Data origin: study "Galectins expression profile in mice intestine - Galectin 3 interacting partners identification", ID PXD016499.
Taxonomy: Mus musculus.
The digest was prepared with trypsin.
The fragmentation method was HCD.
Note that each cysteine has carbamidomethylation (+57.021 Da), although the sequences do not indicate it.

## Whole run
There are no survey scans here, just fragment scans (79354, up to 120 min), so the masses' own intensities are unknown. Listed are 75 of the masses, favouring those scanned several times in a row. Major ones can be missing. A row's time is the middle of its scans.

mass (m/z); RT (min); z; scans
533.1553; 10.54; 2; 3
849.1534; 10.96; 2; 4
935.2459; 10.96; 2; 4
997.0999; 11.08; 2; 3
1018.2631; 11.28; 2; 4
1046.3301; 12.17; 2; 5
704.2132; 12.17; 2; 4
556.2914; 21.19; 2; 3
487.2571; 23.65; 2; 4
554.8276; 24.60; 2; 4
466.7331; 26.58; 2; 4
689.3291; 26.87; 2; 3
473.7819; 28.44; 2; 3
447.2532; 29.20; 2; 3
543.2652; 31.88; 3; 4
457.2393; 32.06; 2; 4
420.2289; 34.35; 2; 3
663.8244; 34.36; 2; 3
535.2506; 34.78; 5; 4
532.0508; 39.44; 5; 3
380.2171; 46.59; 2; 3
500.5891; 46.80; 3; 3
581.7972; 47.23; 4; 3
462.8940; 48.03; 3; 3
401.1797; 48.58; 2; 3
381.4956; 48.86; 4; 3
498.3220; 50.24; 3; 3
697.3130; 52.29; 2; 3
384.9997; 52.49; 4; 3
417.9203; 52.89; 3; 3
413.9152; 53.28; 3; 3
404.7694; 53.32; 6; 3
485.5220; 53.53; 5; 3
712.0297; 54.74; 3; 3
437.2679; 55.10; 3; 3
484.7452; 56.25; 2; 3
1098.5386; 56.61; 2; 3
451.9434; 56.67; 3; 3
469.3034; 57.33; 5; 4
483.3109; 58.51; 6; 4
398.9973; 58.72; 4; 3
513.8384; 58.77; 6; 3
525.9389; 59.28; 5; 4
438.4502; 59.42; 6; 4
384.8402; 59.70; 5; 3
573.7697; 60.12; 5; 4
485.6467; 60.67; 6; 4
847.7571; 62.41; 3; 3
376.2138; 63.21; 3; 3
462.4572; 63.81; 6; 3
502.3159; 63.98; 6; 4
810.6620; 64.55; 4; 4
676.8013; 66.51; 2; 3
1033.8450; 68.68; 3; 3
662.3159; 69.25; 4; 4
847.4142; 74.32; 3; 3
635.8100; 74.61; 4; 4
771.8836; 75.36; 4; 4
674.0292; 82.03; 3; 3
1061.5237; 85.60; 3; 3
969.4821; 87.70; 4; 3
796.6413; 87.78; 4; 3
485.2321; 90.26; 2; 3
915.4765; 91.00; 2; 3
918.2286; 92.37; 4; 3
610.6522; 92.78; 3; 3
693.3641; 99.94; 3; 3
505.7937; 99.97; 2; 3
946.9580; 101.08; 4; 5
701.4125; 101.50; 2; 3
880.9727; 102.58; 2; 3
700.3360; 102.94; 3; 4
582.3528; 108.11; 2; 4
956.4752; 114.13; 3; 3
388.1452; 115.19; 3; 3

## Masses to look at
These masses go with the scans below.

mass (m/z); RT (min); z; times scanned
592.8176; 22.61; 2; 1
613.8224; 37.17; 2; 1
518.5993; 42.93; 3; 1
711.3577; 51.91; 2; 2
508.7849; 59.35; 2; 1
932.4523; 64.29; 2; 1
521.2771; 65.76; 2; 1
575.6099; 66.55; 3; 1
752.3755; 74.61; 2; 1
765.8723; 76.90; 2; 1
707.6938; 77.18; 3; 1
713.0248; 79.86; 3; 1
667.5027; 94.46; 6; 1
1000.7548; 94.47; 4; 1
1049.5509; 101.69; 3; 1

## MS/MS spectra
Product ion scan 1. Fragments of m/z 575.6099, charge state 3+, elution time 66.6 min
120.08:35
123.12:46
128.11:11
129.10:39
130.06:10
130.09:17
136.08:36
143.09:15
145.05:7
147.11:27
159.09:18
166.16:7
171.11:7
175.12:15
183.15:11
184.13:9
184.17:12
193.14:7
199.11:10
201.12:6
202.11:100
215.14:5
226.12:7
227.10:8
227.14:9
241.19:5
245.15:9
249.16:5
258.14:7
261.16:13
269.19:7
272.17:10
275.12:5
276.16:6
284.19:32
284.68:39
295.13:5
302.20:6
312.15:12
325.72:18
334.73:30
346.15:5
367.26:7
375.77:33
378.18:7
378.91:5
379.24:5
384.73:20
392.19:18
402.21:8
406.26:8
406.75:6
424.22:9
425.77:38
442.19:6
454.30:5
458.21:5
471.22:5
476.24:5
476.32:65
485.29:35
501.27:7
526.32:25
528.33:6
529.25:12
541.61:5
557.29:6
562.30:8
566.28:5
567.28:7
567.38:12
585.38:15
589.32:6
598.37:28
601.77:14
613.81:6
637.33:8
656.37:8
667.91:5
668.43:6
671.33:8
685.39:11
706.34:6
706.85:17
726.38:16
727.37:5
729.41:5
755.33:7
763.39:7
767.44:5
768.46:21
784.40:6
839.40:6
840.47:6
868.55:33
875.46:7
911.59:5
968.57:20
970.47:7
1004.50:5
Assignment: [Delta:H(2)C(2)]-LDHHPEWFNVYNK 0.70; or something unlisted 0.30
Labelled peaks: 129.10 = y(1)-18, 136.08 = imm(Y), 120.08 = imm(F), 147.11 = y(1), 159.09 = imm(W), 392.19 = b(3), 130.09 = y(1)-17, 601.77 = b(9)^2+, 261.16 = y(2), 529.25 = b(4), 424.22 = y(3), 227.14 = a(2), 637.33 = y(5), 970.47 = y(7), 378.18 = b(6)^2+, 784.40 = y(6), 471.22 = b(7)^2+

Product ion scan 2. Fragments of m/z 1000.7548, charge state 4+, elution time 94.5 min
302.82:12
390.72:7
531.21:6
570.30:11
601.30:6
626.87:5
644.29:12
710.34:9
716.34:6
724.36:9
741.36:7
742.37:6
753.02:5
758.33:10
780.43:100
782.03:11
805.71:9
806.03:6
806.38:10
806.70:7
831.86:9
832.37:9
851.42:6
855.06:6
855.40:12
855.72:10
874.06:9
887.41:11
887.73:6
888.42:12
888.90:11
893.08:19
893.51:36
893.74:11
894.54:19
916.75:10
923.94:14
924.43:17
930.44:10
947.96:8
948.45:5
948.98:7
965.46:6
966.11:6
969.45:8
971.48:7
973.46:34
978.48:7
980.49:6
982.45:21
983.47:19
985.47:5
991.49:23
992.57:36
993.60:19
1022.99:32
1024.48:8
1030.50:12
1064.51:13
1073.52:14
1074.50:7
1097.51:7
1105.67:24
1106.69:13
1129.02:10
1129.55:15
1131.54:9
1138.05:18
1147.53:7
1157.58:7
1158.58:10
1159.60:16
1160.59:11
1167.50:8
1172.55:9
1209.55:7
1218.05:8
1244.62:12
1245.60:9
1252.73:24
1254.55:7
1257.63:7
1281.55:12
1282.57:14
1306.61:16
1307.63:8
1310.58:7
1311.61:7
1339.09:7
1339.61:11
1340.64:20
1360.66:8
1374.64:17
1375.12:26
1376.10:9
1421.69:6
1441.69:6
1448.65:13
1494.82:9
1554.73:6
Assignment: SVHDNHFCAVNPHFIAVVTECAGGGAFLVIPLHQTGK 0.90
Labelled peaks: 780.43 = y(7), 893.51 = y(8), 973.46 = b(17)^2+, 1022.99 = b(18)^2+, 1105.67 = y(10), 1252.73 = y(11), 893.08 = b(25)^3+, 1138.05 = b(20)^2+, 1374.64 = b(26)^2+, 1129.55 = b(20)-17^2+, 923.94 = b(16)^2+, 1073.52 = b(19)^2+, 1064.51 = b(19)-18^2+, 1281.55 = b(11), 855.40 = b(23)^3+ isotope, 888.42 = b(15)^2+, 570.30 = y(5), 916.75 = b(26)^3+, 1129.02 = b(20)-18^2+, 758.33 = b(13)^2+, 874.06 = b(24)^3+, 831.86 = b(14)^2+, 1494.82 = y(15), 1167.50 = b(10), 1218.05 = b(21)^2+, 1339.09 = b(25)^2+, 390.72 = y(7)^2+, 1310.58 = b(24)^2+, 1209.55 = b(21)-17^2+, 855.06 = b(23)^3+, 626.87 = y(11)^2+

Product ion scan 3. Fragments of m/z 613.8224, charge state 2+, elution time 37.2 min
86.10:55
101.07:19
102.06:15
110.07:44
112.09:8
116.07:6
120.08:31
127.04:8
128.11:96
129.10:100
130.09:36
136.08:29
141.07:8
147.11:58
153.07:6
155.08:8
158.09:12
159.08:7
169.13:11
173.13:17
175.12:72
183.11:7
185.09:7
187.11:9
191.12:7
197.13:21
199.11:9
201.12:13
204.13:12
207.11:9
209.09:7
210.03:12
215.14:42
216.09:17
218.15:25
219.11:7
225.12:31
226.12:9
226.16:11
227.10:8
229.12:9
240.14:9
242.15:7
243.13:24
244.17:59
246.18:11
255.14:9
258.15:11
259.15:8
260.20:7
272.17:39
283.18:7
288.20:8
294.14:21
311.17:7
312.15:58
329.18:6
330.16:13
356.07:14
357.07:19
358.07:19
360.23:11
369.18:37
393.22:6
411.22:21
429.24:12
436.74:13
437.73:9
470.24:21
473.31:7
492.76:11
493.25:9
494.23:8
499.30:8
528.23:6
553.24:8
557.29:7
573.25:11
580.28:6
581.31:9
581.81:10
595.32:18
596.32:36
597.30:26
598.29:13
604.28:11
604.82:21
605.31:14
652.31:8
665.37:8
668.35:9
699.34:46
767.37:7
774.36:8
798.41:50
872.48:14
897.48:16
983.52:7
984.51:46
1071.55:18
Assignment: [Acetyl]-LSSVVTQHDAK 0.85; or something unlisted 0.15
Labelled peaks: 129.10 = y(1)-18, 128.11 = a(1), 312.15 = b(3)-18, 147.11 = y(1), 86.10 = imm(L/I), 798.41 = y(7), 984.51 = y(9), 699.34 = y(6), 110.07 = imm(H), 215.14 = a(2), 130.09 = y(1)-17, 225.12 = b(2)-18, 218.15 = y(2), 243.13 = b(2), 411.22 = b(4)-18, 604.82 = p-18^2+, 470.24 = y(4), 101.07 = imm(Q), 1071.55 = y(10), 897.48 = y(8), 605.31 = p-17^2+, 598.29 = y(5), 201.12 = y(2)-17, 330.16 = b(3), 429.24 = b(4), 492.76 = y(9)^2+, 187.11 = int SV, 311.17 = int VTQ-18, 580.28 = y(5)-18, 329.18 = int VTQ

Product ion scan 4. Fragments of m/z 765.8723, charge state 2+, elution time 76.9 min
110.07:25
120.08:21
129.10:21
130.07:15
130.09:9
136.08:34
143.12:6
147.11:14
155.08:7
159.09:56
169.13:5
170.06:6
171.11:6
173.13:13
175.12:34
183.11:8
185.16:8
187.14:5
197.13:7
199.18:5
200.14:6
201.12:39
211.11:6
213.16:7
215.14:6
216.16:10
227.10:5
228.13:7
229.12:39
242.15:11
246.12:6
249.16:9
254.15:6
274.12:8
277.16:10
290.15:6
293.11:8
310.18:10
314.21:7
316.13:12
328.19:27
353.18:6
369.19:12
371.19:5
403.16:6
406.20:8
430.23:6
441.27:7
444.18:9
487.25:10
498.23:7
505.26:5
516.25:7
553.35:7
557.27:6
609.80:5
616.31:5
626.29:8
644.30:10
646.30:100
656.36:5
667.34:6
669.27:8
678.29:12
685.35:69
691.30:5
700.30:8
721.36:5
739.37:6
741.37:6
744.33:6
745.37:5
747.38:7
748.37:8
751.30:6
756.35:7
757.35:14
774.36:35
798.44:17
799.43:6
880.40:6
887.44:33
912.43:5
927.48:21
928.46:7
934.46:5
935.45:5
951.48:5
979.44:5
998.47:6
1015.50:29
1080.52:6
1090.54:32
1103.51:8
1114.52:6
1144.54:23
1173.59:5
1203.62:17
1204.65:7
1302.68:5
Assignment: LSWEQLQPCVDR 0.99
Labelled peaks: 646.30 = y(5), 159.09 = imm(W), 201.12 = b(2), 774.36 = y(6), 175.12 = y(1), 887.44 = y(7), 1015.50 = y(8), 1144.54 = y(9), 757.35 = p-17^2+, 173.13 = a(2), 369.19 = b(3)-18, 644.30 = b(5), 183.11 = b(2)-18, 756.35 = y(6)-18, 516.25 = b(4), 498.23 = b(4)-18, 403.16 = int SWE, 290.15 = y(2), 998.47 = y(8)-17, 557.27 = int WEQL, 353.18 = int EQL-18, 616.31 = a(5), 371.19 = int EQL

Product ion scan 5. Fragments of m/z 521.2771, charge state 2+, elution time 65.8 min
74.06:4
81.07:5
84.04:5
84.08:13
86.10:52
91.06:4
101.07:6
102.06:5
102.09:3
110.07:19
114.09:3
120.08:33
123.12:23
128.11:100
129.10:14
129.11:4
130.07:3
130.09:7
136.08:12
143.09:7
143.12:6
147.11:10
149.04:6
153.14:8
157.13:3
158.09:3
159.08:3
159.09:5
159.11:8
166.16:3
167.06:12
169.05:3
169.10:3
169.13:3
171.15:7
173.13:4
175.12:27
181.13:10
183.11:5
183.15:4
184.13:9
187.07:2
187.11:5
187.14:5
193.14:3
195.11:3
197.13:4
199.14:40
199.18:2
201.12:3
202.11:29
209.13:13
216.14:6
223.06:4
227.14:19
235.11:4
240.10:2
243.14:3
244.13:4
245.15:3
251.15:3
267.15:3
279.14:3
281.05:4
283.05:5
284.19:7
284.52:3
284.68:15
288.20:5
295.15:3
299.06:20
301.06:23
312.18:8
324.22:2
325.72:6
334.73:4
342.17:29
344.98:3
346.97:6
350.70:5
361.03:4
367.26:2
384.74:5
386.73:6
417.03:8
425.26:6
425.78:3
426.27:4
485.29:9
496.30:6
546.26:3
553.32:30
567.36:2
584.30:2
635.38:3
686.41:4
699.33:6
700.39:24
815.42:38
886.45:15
Assignment: [Acetyl]-LADFGALHR 0.85; or something unlisted 0.15
Labelled peaks: 128.11 = a(1), 86.10 = imm(L/I), 199.14 = a(2), 815.42 = y(7), 120.08 = imm(F), 553.32 = y(5), 342.17 = b(3), 175.12 = y(1), 700.39 = y(6), 227.14 = b(2), 110.07 = imm(H), 886.45 = y(8), 209.13 = b(2)-18, 312.18 = y(2), 425.26 = y(3), 496.30 = y(4), 350.70 = y(6)^2+, 129.11 = imm(R), 295.15 = y(2)-17, 546.26 = b(5), 251.15 = int LH, 159.08 = int AD-28, 158.09 = y(1)-17, 187.07 = int AD

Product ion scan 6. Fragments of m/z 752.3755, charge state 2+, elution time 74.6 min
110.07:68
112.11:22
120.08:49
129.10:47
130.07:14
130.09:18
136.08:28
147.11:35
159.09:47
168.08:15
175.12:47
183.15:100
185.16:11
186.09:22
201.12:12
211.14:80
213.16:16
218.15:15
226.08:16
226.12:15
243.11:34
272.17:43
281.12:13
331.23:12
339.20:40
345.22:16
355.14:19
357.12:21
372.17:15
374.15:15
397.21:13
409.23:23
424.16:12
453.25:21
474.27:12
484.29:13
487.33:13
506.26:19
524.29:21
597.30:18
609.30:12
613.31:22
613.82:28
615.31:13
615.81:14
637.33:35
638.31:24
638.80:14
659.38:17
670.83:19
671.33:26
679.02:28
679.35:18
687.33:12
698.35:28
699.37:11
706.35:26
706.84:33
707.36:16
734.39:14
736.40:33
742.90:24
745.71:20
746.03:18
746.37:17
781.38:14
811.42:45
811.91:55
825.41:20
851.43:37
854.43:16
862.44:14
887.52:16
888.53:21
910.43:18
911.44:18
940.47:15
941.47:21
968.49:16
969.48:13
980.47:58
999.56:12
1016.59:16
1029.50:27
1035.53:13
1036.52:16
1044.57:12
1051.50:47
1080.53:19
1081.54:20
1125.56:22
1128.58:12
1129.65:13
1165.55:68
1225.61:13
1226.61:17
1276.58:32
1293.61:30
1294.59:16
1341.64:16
Assignment: [Delta:H(2)C(2)]-LAQNAEDVYEAVR 0.90
Labelled peaks: 183.15 = a(2), 211.14 = b(2), 1165.55 = y(10), 980.47 = y(8), 1051.50 = y(9), 175.12 = y(1), 339.20 = b(3), 851.43 = y(7), 637.33 = y(5), 736.40 = y(6), 1276.58 = y(11)-17, 1293.61 = y(11), 136.08 = imm(Y), 638.31 = y(11)-18^2+, 112.11 = a(1), 453.25 = b(4), 524.29 = b(5), 345.22 = y(3), 638.80 = y(11)-17^2+, 474.27 = y(4)

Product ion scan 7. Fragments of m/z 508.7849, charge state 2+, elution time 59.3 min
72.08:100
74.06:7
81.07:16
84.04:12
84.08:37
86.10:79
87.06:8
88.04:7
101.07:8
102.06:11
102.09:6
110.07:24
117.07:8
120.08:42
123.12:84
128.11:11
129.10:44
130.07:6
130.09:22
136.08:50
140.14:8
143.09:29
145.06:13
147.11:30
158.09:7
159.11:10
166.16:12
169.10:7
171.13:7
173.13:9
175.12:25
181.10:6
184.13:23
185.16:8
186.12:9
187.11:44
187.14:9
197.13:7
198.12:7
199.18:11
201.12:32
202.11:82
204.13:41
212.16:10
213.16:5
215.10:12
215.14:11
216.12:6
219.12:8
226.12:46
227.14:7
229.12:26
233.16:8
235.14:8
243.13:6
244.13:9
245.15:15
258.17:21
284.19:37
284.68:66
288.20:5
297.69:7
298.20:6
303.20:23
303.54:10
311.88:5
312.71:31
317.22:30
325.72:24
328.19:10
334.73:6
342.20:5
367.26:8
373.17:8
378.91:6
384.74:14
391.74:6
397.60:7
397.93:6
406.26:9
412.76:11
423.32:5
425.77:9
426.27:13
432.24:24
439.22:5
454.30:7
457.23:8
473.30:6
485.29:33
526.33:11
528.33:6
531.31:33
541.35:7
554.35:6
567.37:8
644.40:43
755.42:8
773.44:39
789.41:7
Assignment: GSVELVDIGK 0.99
Labelled peaks: 72.08 = imm(V), 86.10 = imm(L/I), 226.12 = b(3)-18, 129.10 = y(1)-18, 187.11 = y(2)-17, 644.40 = y(6), 204.13 = y(2), 773.44 = y(7), 84.08 = imm(K-17), 531.31 = y(5), 317.22 = y(3), 147.11 = y(1), 432.24 = y(4), 130.09 = y(1)-17, 145.06 = b(2), 84.04 = imm(E-18), 102.06 = imm(E), 328.19 = int LVD, 244.13 = b(3), 186.12 = y(2)-18, 457.23 = int ELVD, 117.07 = a(2), 373.17 = b(4), 755.42 = y(7)-18, 88.04 = imm(D), 342.20 = int VEL

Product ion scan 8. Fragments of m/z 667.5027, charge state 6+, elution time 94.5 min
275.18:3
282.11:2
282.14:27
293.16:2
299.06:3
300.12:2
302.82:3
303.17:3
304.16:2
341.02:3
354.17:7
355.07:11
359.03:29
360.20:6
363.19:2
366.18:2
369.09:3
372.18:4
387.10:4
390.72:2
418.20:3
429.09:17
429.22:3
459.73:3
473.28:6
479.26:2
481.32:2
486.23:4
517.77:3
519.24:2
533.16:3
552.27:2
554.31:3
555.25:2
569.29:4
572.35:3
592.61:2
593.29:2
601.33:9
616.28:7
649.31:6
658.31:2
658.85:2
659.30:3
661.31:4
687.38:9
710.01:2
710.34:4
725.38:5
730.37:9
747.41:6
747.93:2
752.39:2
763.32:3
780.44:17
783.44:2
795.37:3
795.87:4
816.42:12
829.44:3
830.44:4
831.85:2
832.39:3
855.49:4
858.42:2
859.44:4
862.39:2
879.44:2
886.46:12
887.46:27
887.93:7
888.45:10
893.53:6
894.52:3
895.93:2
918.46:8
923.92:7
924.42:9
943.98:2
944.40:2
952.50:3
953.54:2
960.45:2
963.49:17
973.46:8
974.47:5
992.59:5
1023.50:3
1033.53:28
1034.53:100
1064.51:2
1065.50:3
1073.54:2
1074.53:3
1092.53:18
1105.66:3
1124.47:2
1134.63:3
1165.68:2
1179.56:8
Same neutral mass as scan 2, at another charge and at about the same time. Recurring here: scan 2's b(14)^2+, b(16)^2+, b(17)^2+, y(7), y(7)^2+, y(8) and y(10).
Assignment: SVHDNHFCAVNPHFIAVVTECAGGGAFLVIPLHQTGK 0.90
Labelled peaks: 780.44 = y(7), 924.42 = b(16)^2+ isotope, 973.46 = b(17)^2+, 616.28 = b(16)^3+, 923.92 = b(16)^2+, 649.31 = b(17)^3+, 893.53 = y(8), 992.59 = y(9), 1105.66 = y(10), 783.44 = y(16)^2+, 390.72 = y(7)^2+, 1064.51 = b(19)-18^2+, 747.93 = y(15)^2+, 831.85 = b(14)^2+, 592.61 = b(15)^3+

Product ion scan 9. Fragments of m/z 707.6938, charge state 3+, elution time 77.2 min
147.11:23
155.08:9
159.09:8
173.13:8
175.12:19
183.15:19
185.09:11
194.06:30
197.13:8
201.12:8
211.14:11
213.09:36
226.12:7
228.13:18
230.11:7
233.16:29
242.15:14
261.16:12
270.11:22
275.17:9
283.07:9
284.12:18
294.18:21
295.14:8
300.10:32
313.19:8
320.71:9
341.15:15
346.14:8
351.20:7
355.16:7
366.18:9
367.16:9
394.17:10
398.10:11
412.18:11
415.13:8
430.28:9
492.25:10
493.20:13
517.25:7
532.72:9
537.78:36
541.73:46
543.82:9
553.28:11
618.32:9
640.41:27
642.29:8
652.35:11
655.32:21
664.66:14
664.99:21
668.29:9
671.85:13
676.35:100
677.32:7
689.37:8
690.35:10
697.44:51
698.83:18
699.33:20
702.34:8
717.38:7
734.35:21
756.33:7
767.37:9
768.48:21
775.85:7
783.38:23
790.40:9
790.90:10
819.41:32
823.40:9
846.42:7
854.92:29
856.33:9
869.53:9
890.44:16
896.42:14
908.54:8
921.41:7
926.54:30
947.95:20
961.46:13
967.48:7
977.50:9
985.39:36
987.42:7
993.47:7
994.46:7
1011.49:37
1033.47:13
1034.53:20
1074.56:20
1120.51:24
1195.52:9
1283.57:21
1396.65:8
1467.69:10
Assignment: [Delta:H(2)C(2)]-ISM[Oxidation]SHEEEPLGTAGPLALAR 0.25; or something unlisted 0.75
Labelled peaks: 697.44 = y(7), 541.73 = b(9)^2+, 985.39 = b(8), 926.54 = y(10), 640.41 = y(6), 768.48 = y(8), 175.12 = y(1), 493.20 = b(8)^2+, 320.71 = y(6)^2+, 532.72 = b(9)-18^2+, 668.29 = b(12)-18^2+, 430.28 = y(4), 1195.52 = b(10), 869.53 = y(9), 908.54 = y(10)-18, 689.37 = y(14)-17^2+, 226.12 = int AGP, 230.11 = int GTA

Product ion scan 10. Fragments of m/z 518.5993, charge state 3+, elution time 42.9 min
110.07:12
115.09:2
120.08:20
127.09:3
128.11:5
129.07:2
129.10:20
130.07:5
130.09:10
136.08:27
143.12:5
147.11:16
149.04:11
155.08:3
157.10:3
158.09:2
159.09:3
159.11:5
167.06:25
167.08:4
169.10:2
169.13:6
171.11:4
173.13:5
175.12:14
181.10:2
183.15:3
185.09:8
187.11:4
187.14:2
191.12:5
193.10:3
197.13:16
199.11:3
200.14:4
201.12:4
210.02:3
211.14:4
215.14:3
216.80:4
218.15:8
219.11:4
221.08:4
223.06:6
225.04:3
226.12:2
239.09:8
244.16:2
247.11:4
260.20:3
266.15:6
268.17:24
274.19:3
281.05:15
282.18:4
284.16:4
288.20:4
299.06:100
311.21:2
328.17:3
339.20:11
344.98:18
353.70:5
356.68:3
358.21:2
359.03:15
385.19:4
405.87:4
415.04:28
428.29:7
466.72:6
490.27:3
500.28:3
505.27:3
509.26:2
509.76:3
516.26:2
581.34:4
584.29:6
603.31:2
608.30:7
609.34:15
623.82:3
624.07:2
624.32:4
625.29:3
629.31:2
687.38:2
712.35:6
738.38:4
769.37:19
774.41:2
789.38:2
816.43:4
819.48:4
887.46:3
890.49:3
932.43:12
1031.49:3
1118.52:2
Assignment: [Delta:H(2)C(2)]-LGAAPSVYGGAGGHGTR 0.85; or something unlisted 0.15
Labelled peaks: 136.08 = imm(Y), 268.17 = b(3), 769.37 = y(9), 197.13 = b(2), 175.12 = y(1), 932.43 = y(10), 110.07 = imm(H), 339.20 = b(4), 608.30 = y(13)^2+, 584.29 = y(6), 466.72 = y(10)^2+, 712.35 = y(8), 266.15 = int PSV-18, 169.13 = a(2), 284.16 = int PSV, 385.19 = y(9)^2+, 505.27 = b(6)-18, 328.17 = y(7)^2+, 356.68 = y(8)^2+, 1031.49 = y(11), 311.21 = a(4), 158.09 = y(1)-17, 516.26 = y(11)^2+, 1118.52 = y(12)

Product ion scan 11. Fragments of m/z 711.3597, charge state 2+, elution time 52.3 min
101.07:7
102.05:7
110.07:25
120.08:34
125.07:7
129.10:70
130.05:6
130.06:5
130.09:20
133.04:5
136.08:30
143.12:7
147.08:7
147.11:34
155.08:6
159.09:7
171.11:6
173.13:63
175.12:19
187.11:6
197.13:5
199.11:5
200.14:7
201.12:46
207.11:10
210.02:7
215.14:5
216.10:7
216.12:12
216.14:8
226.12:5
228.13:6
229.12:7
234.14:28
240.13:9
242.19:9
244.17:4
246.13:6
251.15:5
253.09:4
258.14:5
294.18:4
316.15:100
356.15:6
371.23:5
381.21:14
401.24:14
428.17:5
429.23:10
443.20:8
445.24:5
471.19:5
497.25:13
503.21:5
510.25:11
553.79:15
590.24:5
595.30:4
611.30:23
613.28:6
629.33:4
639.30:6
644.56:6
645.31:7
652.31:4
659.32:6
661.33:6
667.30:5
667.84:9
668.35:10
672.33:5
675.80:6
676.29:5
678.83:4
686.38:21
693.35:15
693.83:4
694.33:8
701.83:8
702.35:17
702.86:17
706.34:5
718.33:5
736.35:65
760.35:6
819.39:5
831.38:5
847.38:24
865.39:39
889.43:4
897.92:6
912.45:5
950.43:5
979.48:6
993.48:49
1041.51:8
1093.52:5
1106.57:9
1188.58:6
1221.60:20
Assignment: SLDIKEPEEFSK 0.99
Labelled peaks: 316.15 = b(3), 129.10 = y(1)-18, 736.35 = y(6), 173.13 = a(2), 993.48 = y(8), 201.12 = b(2), 865.39 = y(7), 120.08 = imm(F), 147.11 = y(1), 234.14 = y(2), 847.38 = y(7)-18, 611.30 = y(10)^2+, 686.38 = b(6), 1221.60 = y(10), 130.09 = y(1)-17, 702.86 = p-18^2+ isotope, 702.35 = p-18^2+, 553.79 = y(9)^2+, 381.21 = y(3), 401.24 = a(4), 497.25 = y(8)^2+, 510.25 = y(4), 668.35 = b(6)-18, 429.23 = b(4), 667.84 = y(11)^2+, 1106.57 = y(9), 242.19 = int IK, 240.13 = int KE-18, 1041.51 = b(9), 102.05 = imm(E), 229.12 = int LD, 356.15 = int EPE, 1188.58 = b(10), 639.30 = y(5), 718.33 = y(6)-18, 503.21 = int PEEF, 590.24 = int PEEFS, 258.14 = int KE, 371.23 = int IKE

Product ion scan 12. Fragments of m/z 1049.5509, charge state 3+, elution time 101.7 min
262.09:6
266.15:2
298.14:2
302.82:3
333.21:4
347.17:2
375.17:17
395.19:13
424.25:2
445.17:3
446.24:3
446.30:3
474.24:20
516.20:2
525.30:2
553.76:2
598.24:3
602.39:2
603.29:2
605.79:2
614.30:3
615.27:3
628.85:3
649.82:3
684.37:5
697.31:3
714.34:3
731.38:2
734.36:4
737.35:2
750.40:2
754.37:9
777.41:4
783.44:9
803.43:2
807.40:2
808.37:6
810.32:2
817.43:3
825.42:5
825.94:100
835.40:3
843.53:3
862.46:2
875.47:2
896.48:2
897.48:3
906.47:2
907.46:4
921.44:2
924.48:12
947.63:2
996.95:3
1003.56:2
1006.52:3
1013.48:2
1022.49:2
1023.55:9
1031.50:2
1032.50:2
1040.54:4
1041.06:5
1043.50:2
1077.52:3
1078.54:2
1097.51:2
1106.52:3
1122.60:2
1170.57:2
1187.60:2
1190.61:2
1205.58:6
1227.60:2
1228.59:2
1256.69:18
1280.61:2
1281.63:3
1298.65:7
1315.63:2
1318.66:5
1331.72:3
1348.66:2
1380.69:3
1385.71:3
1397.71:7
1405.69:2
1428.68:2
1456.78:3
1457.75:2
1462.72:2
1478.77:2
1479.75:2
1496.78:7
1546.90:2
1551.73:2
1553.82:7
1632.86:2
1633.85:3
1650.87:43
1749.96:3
Assignment: M[Oxidation]NIVPIVNTNDAVVPPAEPNSDLQGVISVK 0.99
Labelled peaks: 825.94 = y(16)^2+, 1650.87 = y(16), 474.24 = b(4), 1256.69 = y(12), 375.17 = b(3), 395.19 = int PPAE, 783.44 = b(7), 1553.82 = y(15), 1298.65 = b(12), 1496.78 = b(14), 1397.71 = b(13), 262.09 = b(2), 684.37 = b(6), 333.21 = y(3), 777.41 = y(15)^2+, 1633.85 = y(16)-17, 843.53 = y(8), 445.17 = int NTND, 1380.69 = b(13)-17, 1385.71 = y(13), 628.85 = y(12)^2+, 1281.63 = b(12)-17, 897.48 = b(8), 817.43 = y(16)-17^2+, 1456.78 = y(14), 446.30 = y(4), 875.47 = y(17)^2+, 1479.75 = b(14)-17, 266.15 = int PPA, 347.17 = a(3), 424.25 = int NIVP, 298.14 = int PAE, 1227.60 = b(11), 1632.86 = y(16)-18, 602.39 = y(6), 1478.77 = b(14)-18, 525.30 = int PIVNT

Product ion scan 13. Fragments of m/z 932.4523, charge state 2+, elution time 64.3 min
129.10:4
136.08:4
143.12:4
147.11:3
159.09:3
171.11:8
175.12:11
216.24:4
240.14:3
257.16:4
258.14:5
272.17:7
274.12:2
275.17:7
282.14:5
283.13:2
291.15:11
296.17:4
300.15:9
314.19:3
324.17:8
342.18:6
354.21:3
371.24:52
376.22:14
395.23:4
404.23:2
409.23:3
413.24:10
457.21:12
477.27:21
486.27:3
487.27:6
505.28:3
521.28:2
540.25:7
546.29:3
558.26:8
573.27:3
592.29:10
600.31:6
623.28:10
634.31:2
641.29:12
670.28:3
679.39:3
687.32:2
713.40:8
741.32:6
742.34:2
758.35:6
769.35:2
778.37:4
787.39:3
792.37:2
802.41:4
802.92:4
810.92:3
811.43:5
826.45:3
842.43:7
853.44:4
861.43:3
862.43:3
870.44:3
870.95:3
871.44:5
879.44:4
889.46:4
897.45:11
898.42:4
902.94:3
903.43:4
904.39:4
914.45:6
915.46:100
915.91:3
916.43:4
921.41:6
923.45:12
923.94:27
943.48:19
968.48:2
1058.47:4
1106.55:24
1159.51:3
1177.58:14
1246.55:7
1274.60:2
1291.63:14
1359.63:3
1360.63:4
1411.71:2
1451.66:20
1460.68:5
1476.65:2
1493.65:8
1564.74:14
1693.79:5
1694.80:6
Assignment: [Acetyl]-KEICNAYTELNDPVR 0.90
Labelled peaks: 371.24 = y(3), 923.94 = p-17^2+, 1106.55 = y(9), 1451.66 = y(12), 943.48 = y(8), 1177.58 = y(10), 1291.63 = y(11), 1564.74 = y(13), 923.45 = p-18^2+, 175.12 = y(1), 413.24 = b(3), 300.15 = b(2), 1493.65 = b(12), 171.11 = b(1), 713.40 = y(6), 842.43 = y(7), 758.35 = b(6), 1694.80 = y(14) isotope, 600.31 = y(5), 741.32 = b(6)-17, 921.41 = b(7), 1693.79 = y(14), 282.14 = b(2)-18, 395.23 = b(3)-18, 904.39 = b(7)-17, 143.12 = a(1), 1360.63 = b(11)-18, 136.08 = imm(Y), 257.16 = y(2)-17, 486.27 = y(4), 670.28 = b(5)-17, 573.27 = b(4), 354.21 = y(3)-17, 274.12 = int IC, 283.13 = b(2)-17, 1274.60 = y(11)-17, 687.32 = b(5), 1476.65 = b(12)-17

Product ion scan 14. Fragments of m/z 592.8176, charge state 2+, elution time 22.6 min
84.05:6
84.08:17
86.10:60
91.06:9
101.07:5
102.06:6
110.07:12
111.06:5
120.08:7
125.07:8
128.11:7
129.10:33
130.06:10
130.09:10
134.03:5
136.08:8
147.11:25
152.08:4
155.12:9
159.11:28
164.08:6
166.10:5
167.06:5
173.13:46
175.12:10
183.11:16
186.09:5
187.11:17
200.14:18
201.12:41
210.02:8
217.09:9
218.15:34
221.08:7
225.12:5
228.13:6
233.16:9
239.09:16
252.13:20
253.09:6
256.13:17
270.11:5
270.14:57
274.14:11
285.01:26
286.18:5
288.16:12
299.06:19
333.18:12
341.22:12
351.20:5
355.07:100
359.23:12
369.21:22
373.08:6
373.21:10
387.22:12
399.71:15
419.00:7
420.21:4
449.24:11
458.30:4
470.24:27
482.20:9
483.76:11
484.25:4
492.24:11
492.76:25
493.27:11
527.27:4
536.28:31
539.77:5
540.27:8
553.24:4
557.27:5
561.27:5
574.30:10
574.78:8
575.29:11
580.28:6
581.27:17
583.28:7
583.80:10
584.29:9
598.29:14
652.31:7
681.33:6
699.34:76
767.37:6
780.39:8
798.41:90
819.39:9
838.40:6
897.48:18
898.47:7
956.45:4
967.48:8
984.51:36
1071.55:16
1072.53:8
Against scan 3, this peptide measures about 42.01 Da lighter. The peaks in common include that scan's y(4), y(5), y(6), y(7), y(8), y(9), y(9)^2+ and y(10). Moved by the same mass: that scan's b(2) to 201.12, b(3) to 288.16, b(4) to 387.22.
Assignment: LSSVVTQHDAK 0.99
Labelled peaks: 798.41 = y(7), 699.34 = y(6), 86.10 = imm(L/I), 270.14 = b(3)-18, 173.13 = a(2), 201.12 = b(2), 984.51 = y(9), 218.15 = y(2), 129.10 = y(1)-18, 536.28 = y(10)^2+, 159.11 = int SV-28, 470.24 = y(4), 492.76 = y(9)^2+, 147.11 = y(1), 369.21 = b(4)-18, 897.48 = y(8), 200.14 = y(2)-18, 581.27 = y(5)-17, 187.11 = int SV, 256.13 = int SSV-18, 84.08 = imm(K-17), 1071.55 = y(10), 183.11 = b(2)-18, 399.71 = y(7)^2+, 598.29 = y(5), 110.07 = imm(H), 359.23 = a(4), 288.16 = b(3), 333.18 = y(3), 387.22 = b(4), 449.24 = y(8)^2+, 483.76 = y(9)-18^2+, 274.14 = int SSV, 130.09 = y(1)-17, 373.21 = int SSVV, 482.20 = int TQHD, 967.48 = b(9), 253.09 = int HD, 580.28 = y(5)-18, 681.33 = y(6)-18, 84.05 = imm(Q-17), 101.07 = imm(Q), 286.18 = int SVV, 527.27 = y(10)-18^2+, 484.25 = b(9)^2+

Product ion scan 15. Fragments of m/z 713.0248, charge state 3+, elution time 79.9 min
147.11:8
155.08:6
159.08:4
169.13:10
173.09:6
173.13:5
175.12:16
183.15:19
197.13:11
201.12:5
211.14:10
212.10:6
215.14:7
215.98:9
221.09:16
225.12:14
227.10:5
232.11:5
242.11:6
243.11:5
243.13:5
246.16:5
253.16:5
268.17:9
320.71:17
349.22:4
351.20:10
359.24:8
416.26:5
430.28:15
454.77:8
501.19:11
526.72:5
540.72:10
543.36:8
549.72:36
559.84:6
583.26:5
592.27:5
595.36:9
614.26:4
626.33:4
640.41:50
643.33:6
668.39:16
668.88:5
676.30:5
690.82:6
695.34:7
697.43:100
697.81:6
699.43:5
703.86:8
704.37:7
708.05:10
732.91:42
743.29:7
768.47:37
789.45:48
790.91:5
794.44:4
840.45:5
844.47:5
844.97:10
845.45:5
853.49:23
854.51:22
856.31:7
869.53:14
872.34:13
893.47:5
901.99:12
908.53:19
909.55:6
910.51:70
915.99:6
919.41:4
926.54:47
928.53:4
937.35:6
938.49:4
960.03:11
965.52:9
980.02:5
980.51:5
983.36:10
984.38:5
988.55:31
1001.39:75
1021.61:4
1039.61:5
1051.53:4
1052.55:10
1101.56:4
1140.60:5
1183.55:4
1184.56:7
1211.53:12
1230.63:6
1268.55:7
Assignment: [Acetyl]-ISM[Oxidation]SHEEEPLGTAGPLALAR 0.75; or something unlisted 0.25
Labelled peaks: 697.43 = y(7), 1001.39 = b(8), 640.41 = y(6), 926.54 = y(10), 768.47 = y(8), 549.72 = b(9)^2+, 183.15 = int PL-28, 908.53 = y(10)-18, 320.71 = y(6)^2+, 175.12 = y(1), 430.28 = y(4), 869.53 = y(9), 225.12 = b(2)-18, 872.34 = b(7), 1211.53 = b(10), 501.19 = b(8)^2+, 211.14 = int PL, 540.72 = b(9)-18^2+, 268.17 = int PLG, 543.36 = y(5), 454.77 = y(10)-18^2+, 359.24 = y(3), 1268.55 = b(11), 215.14 = a(2), 743.29 = b(6), 155.08 = int GP, 559.84 = y(12)-18^2+, 173.09 = int TA, 243.13 = b(2), 227.10 = int EP, 246.16 = y(2), 676.30 = b(12)-18^2+, 349.22 = y(7)^2+, 614.26 = b(5), 1021.61 = y(11)-18, 159.08 = int GT

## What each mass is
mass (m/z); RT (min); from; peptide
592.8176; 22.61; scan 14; LSSVVTQHDAK
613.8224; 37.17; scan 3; [Acetyl]-LSSVVTQHDAK
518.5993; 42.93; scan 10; [Delta:H(2)C(2)]-LGAAPSVYGGAGGHGTR
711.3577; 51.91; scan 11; SLDIKEPEEFSK
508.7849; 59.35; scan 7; GSVELVDIGK
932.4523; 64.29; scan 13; [Acetyl]-KEICNAYTELNDPVR
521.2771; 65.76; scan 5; [Acetyl]-LADFGALHR
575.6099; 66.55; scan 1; [Delta:H(2)C(2)]-LDHHPEWFNVYNK (uncertain)
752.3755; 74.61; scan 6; [Delta:H(2)C(2)]-LAQNAEDVYEAVR
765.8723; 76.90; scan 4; LSWEQLQPCVDR
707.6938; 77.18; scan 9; [Delta:H(2)C(2)]-ISM[Oxidation]SHEEEPLGTAGPLALAR (only a guess)
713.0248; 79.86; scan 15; [Acetyl]-ISM[Oxidation]SHEEEPLGTAGPLALAR (uncertain)
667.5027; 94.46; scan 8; SVHDNHFCAVNPHFIAVVTECAGGGAFLVIPLHQTGK
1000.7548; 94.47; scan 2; SVHDNHFCAVNPHFIAVVTECAGGGAFLVIPLHQTGK
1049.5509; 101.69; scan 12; M[Oxidation]NIVPIVNTNDAVVPPAEPNSDLQGVISVK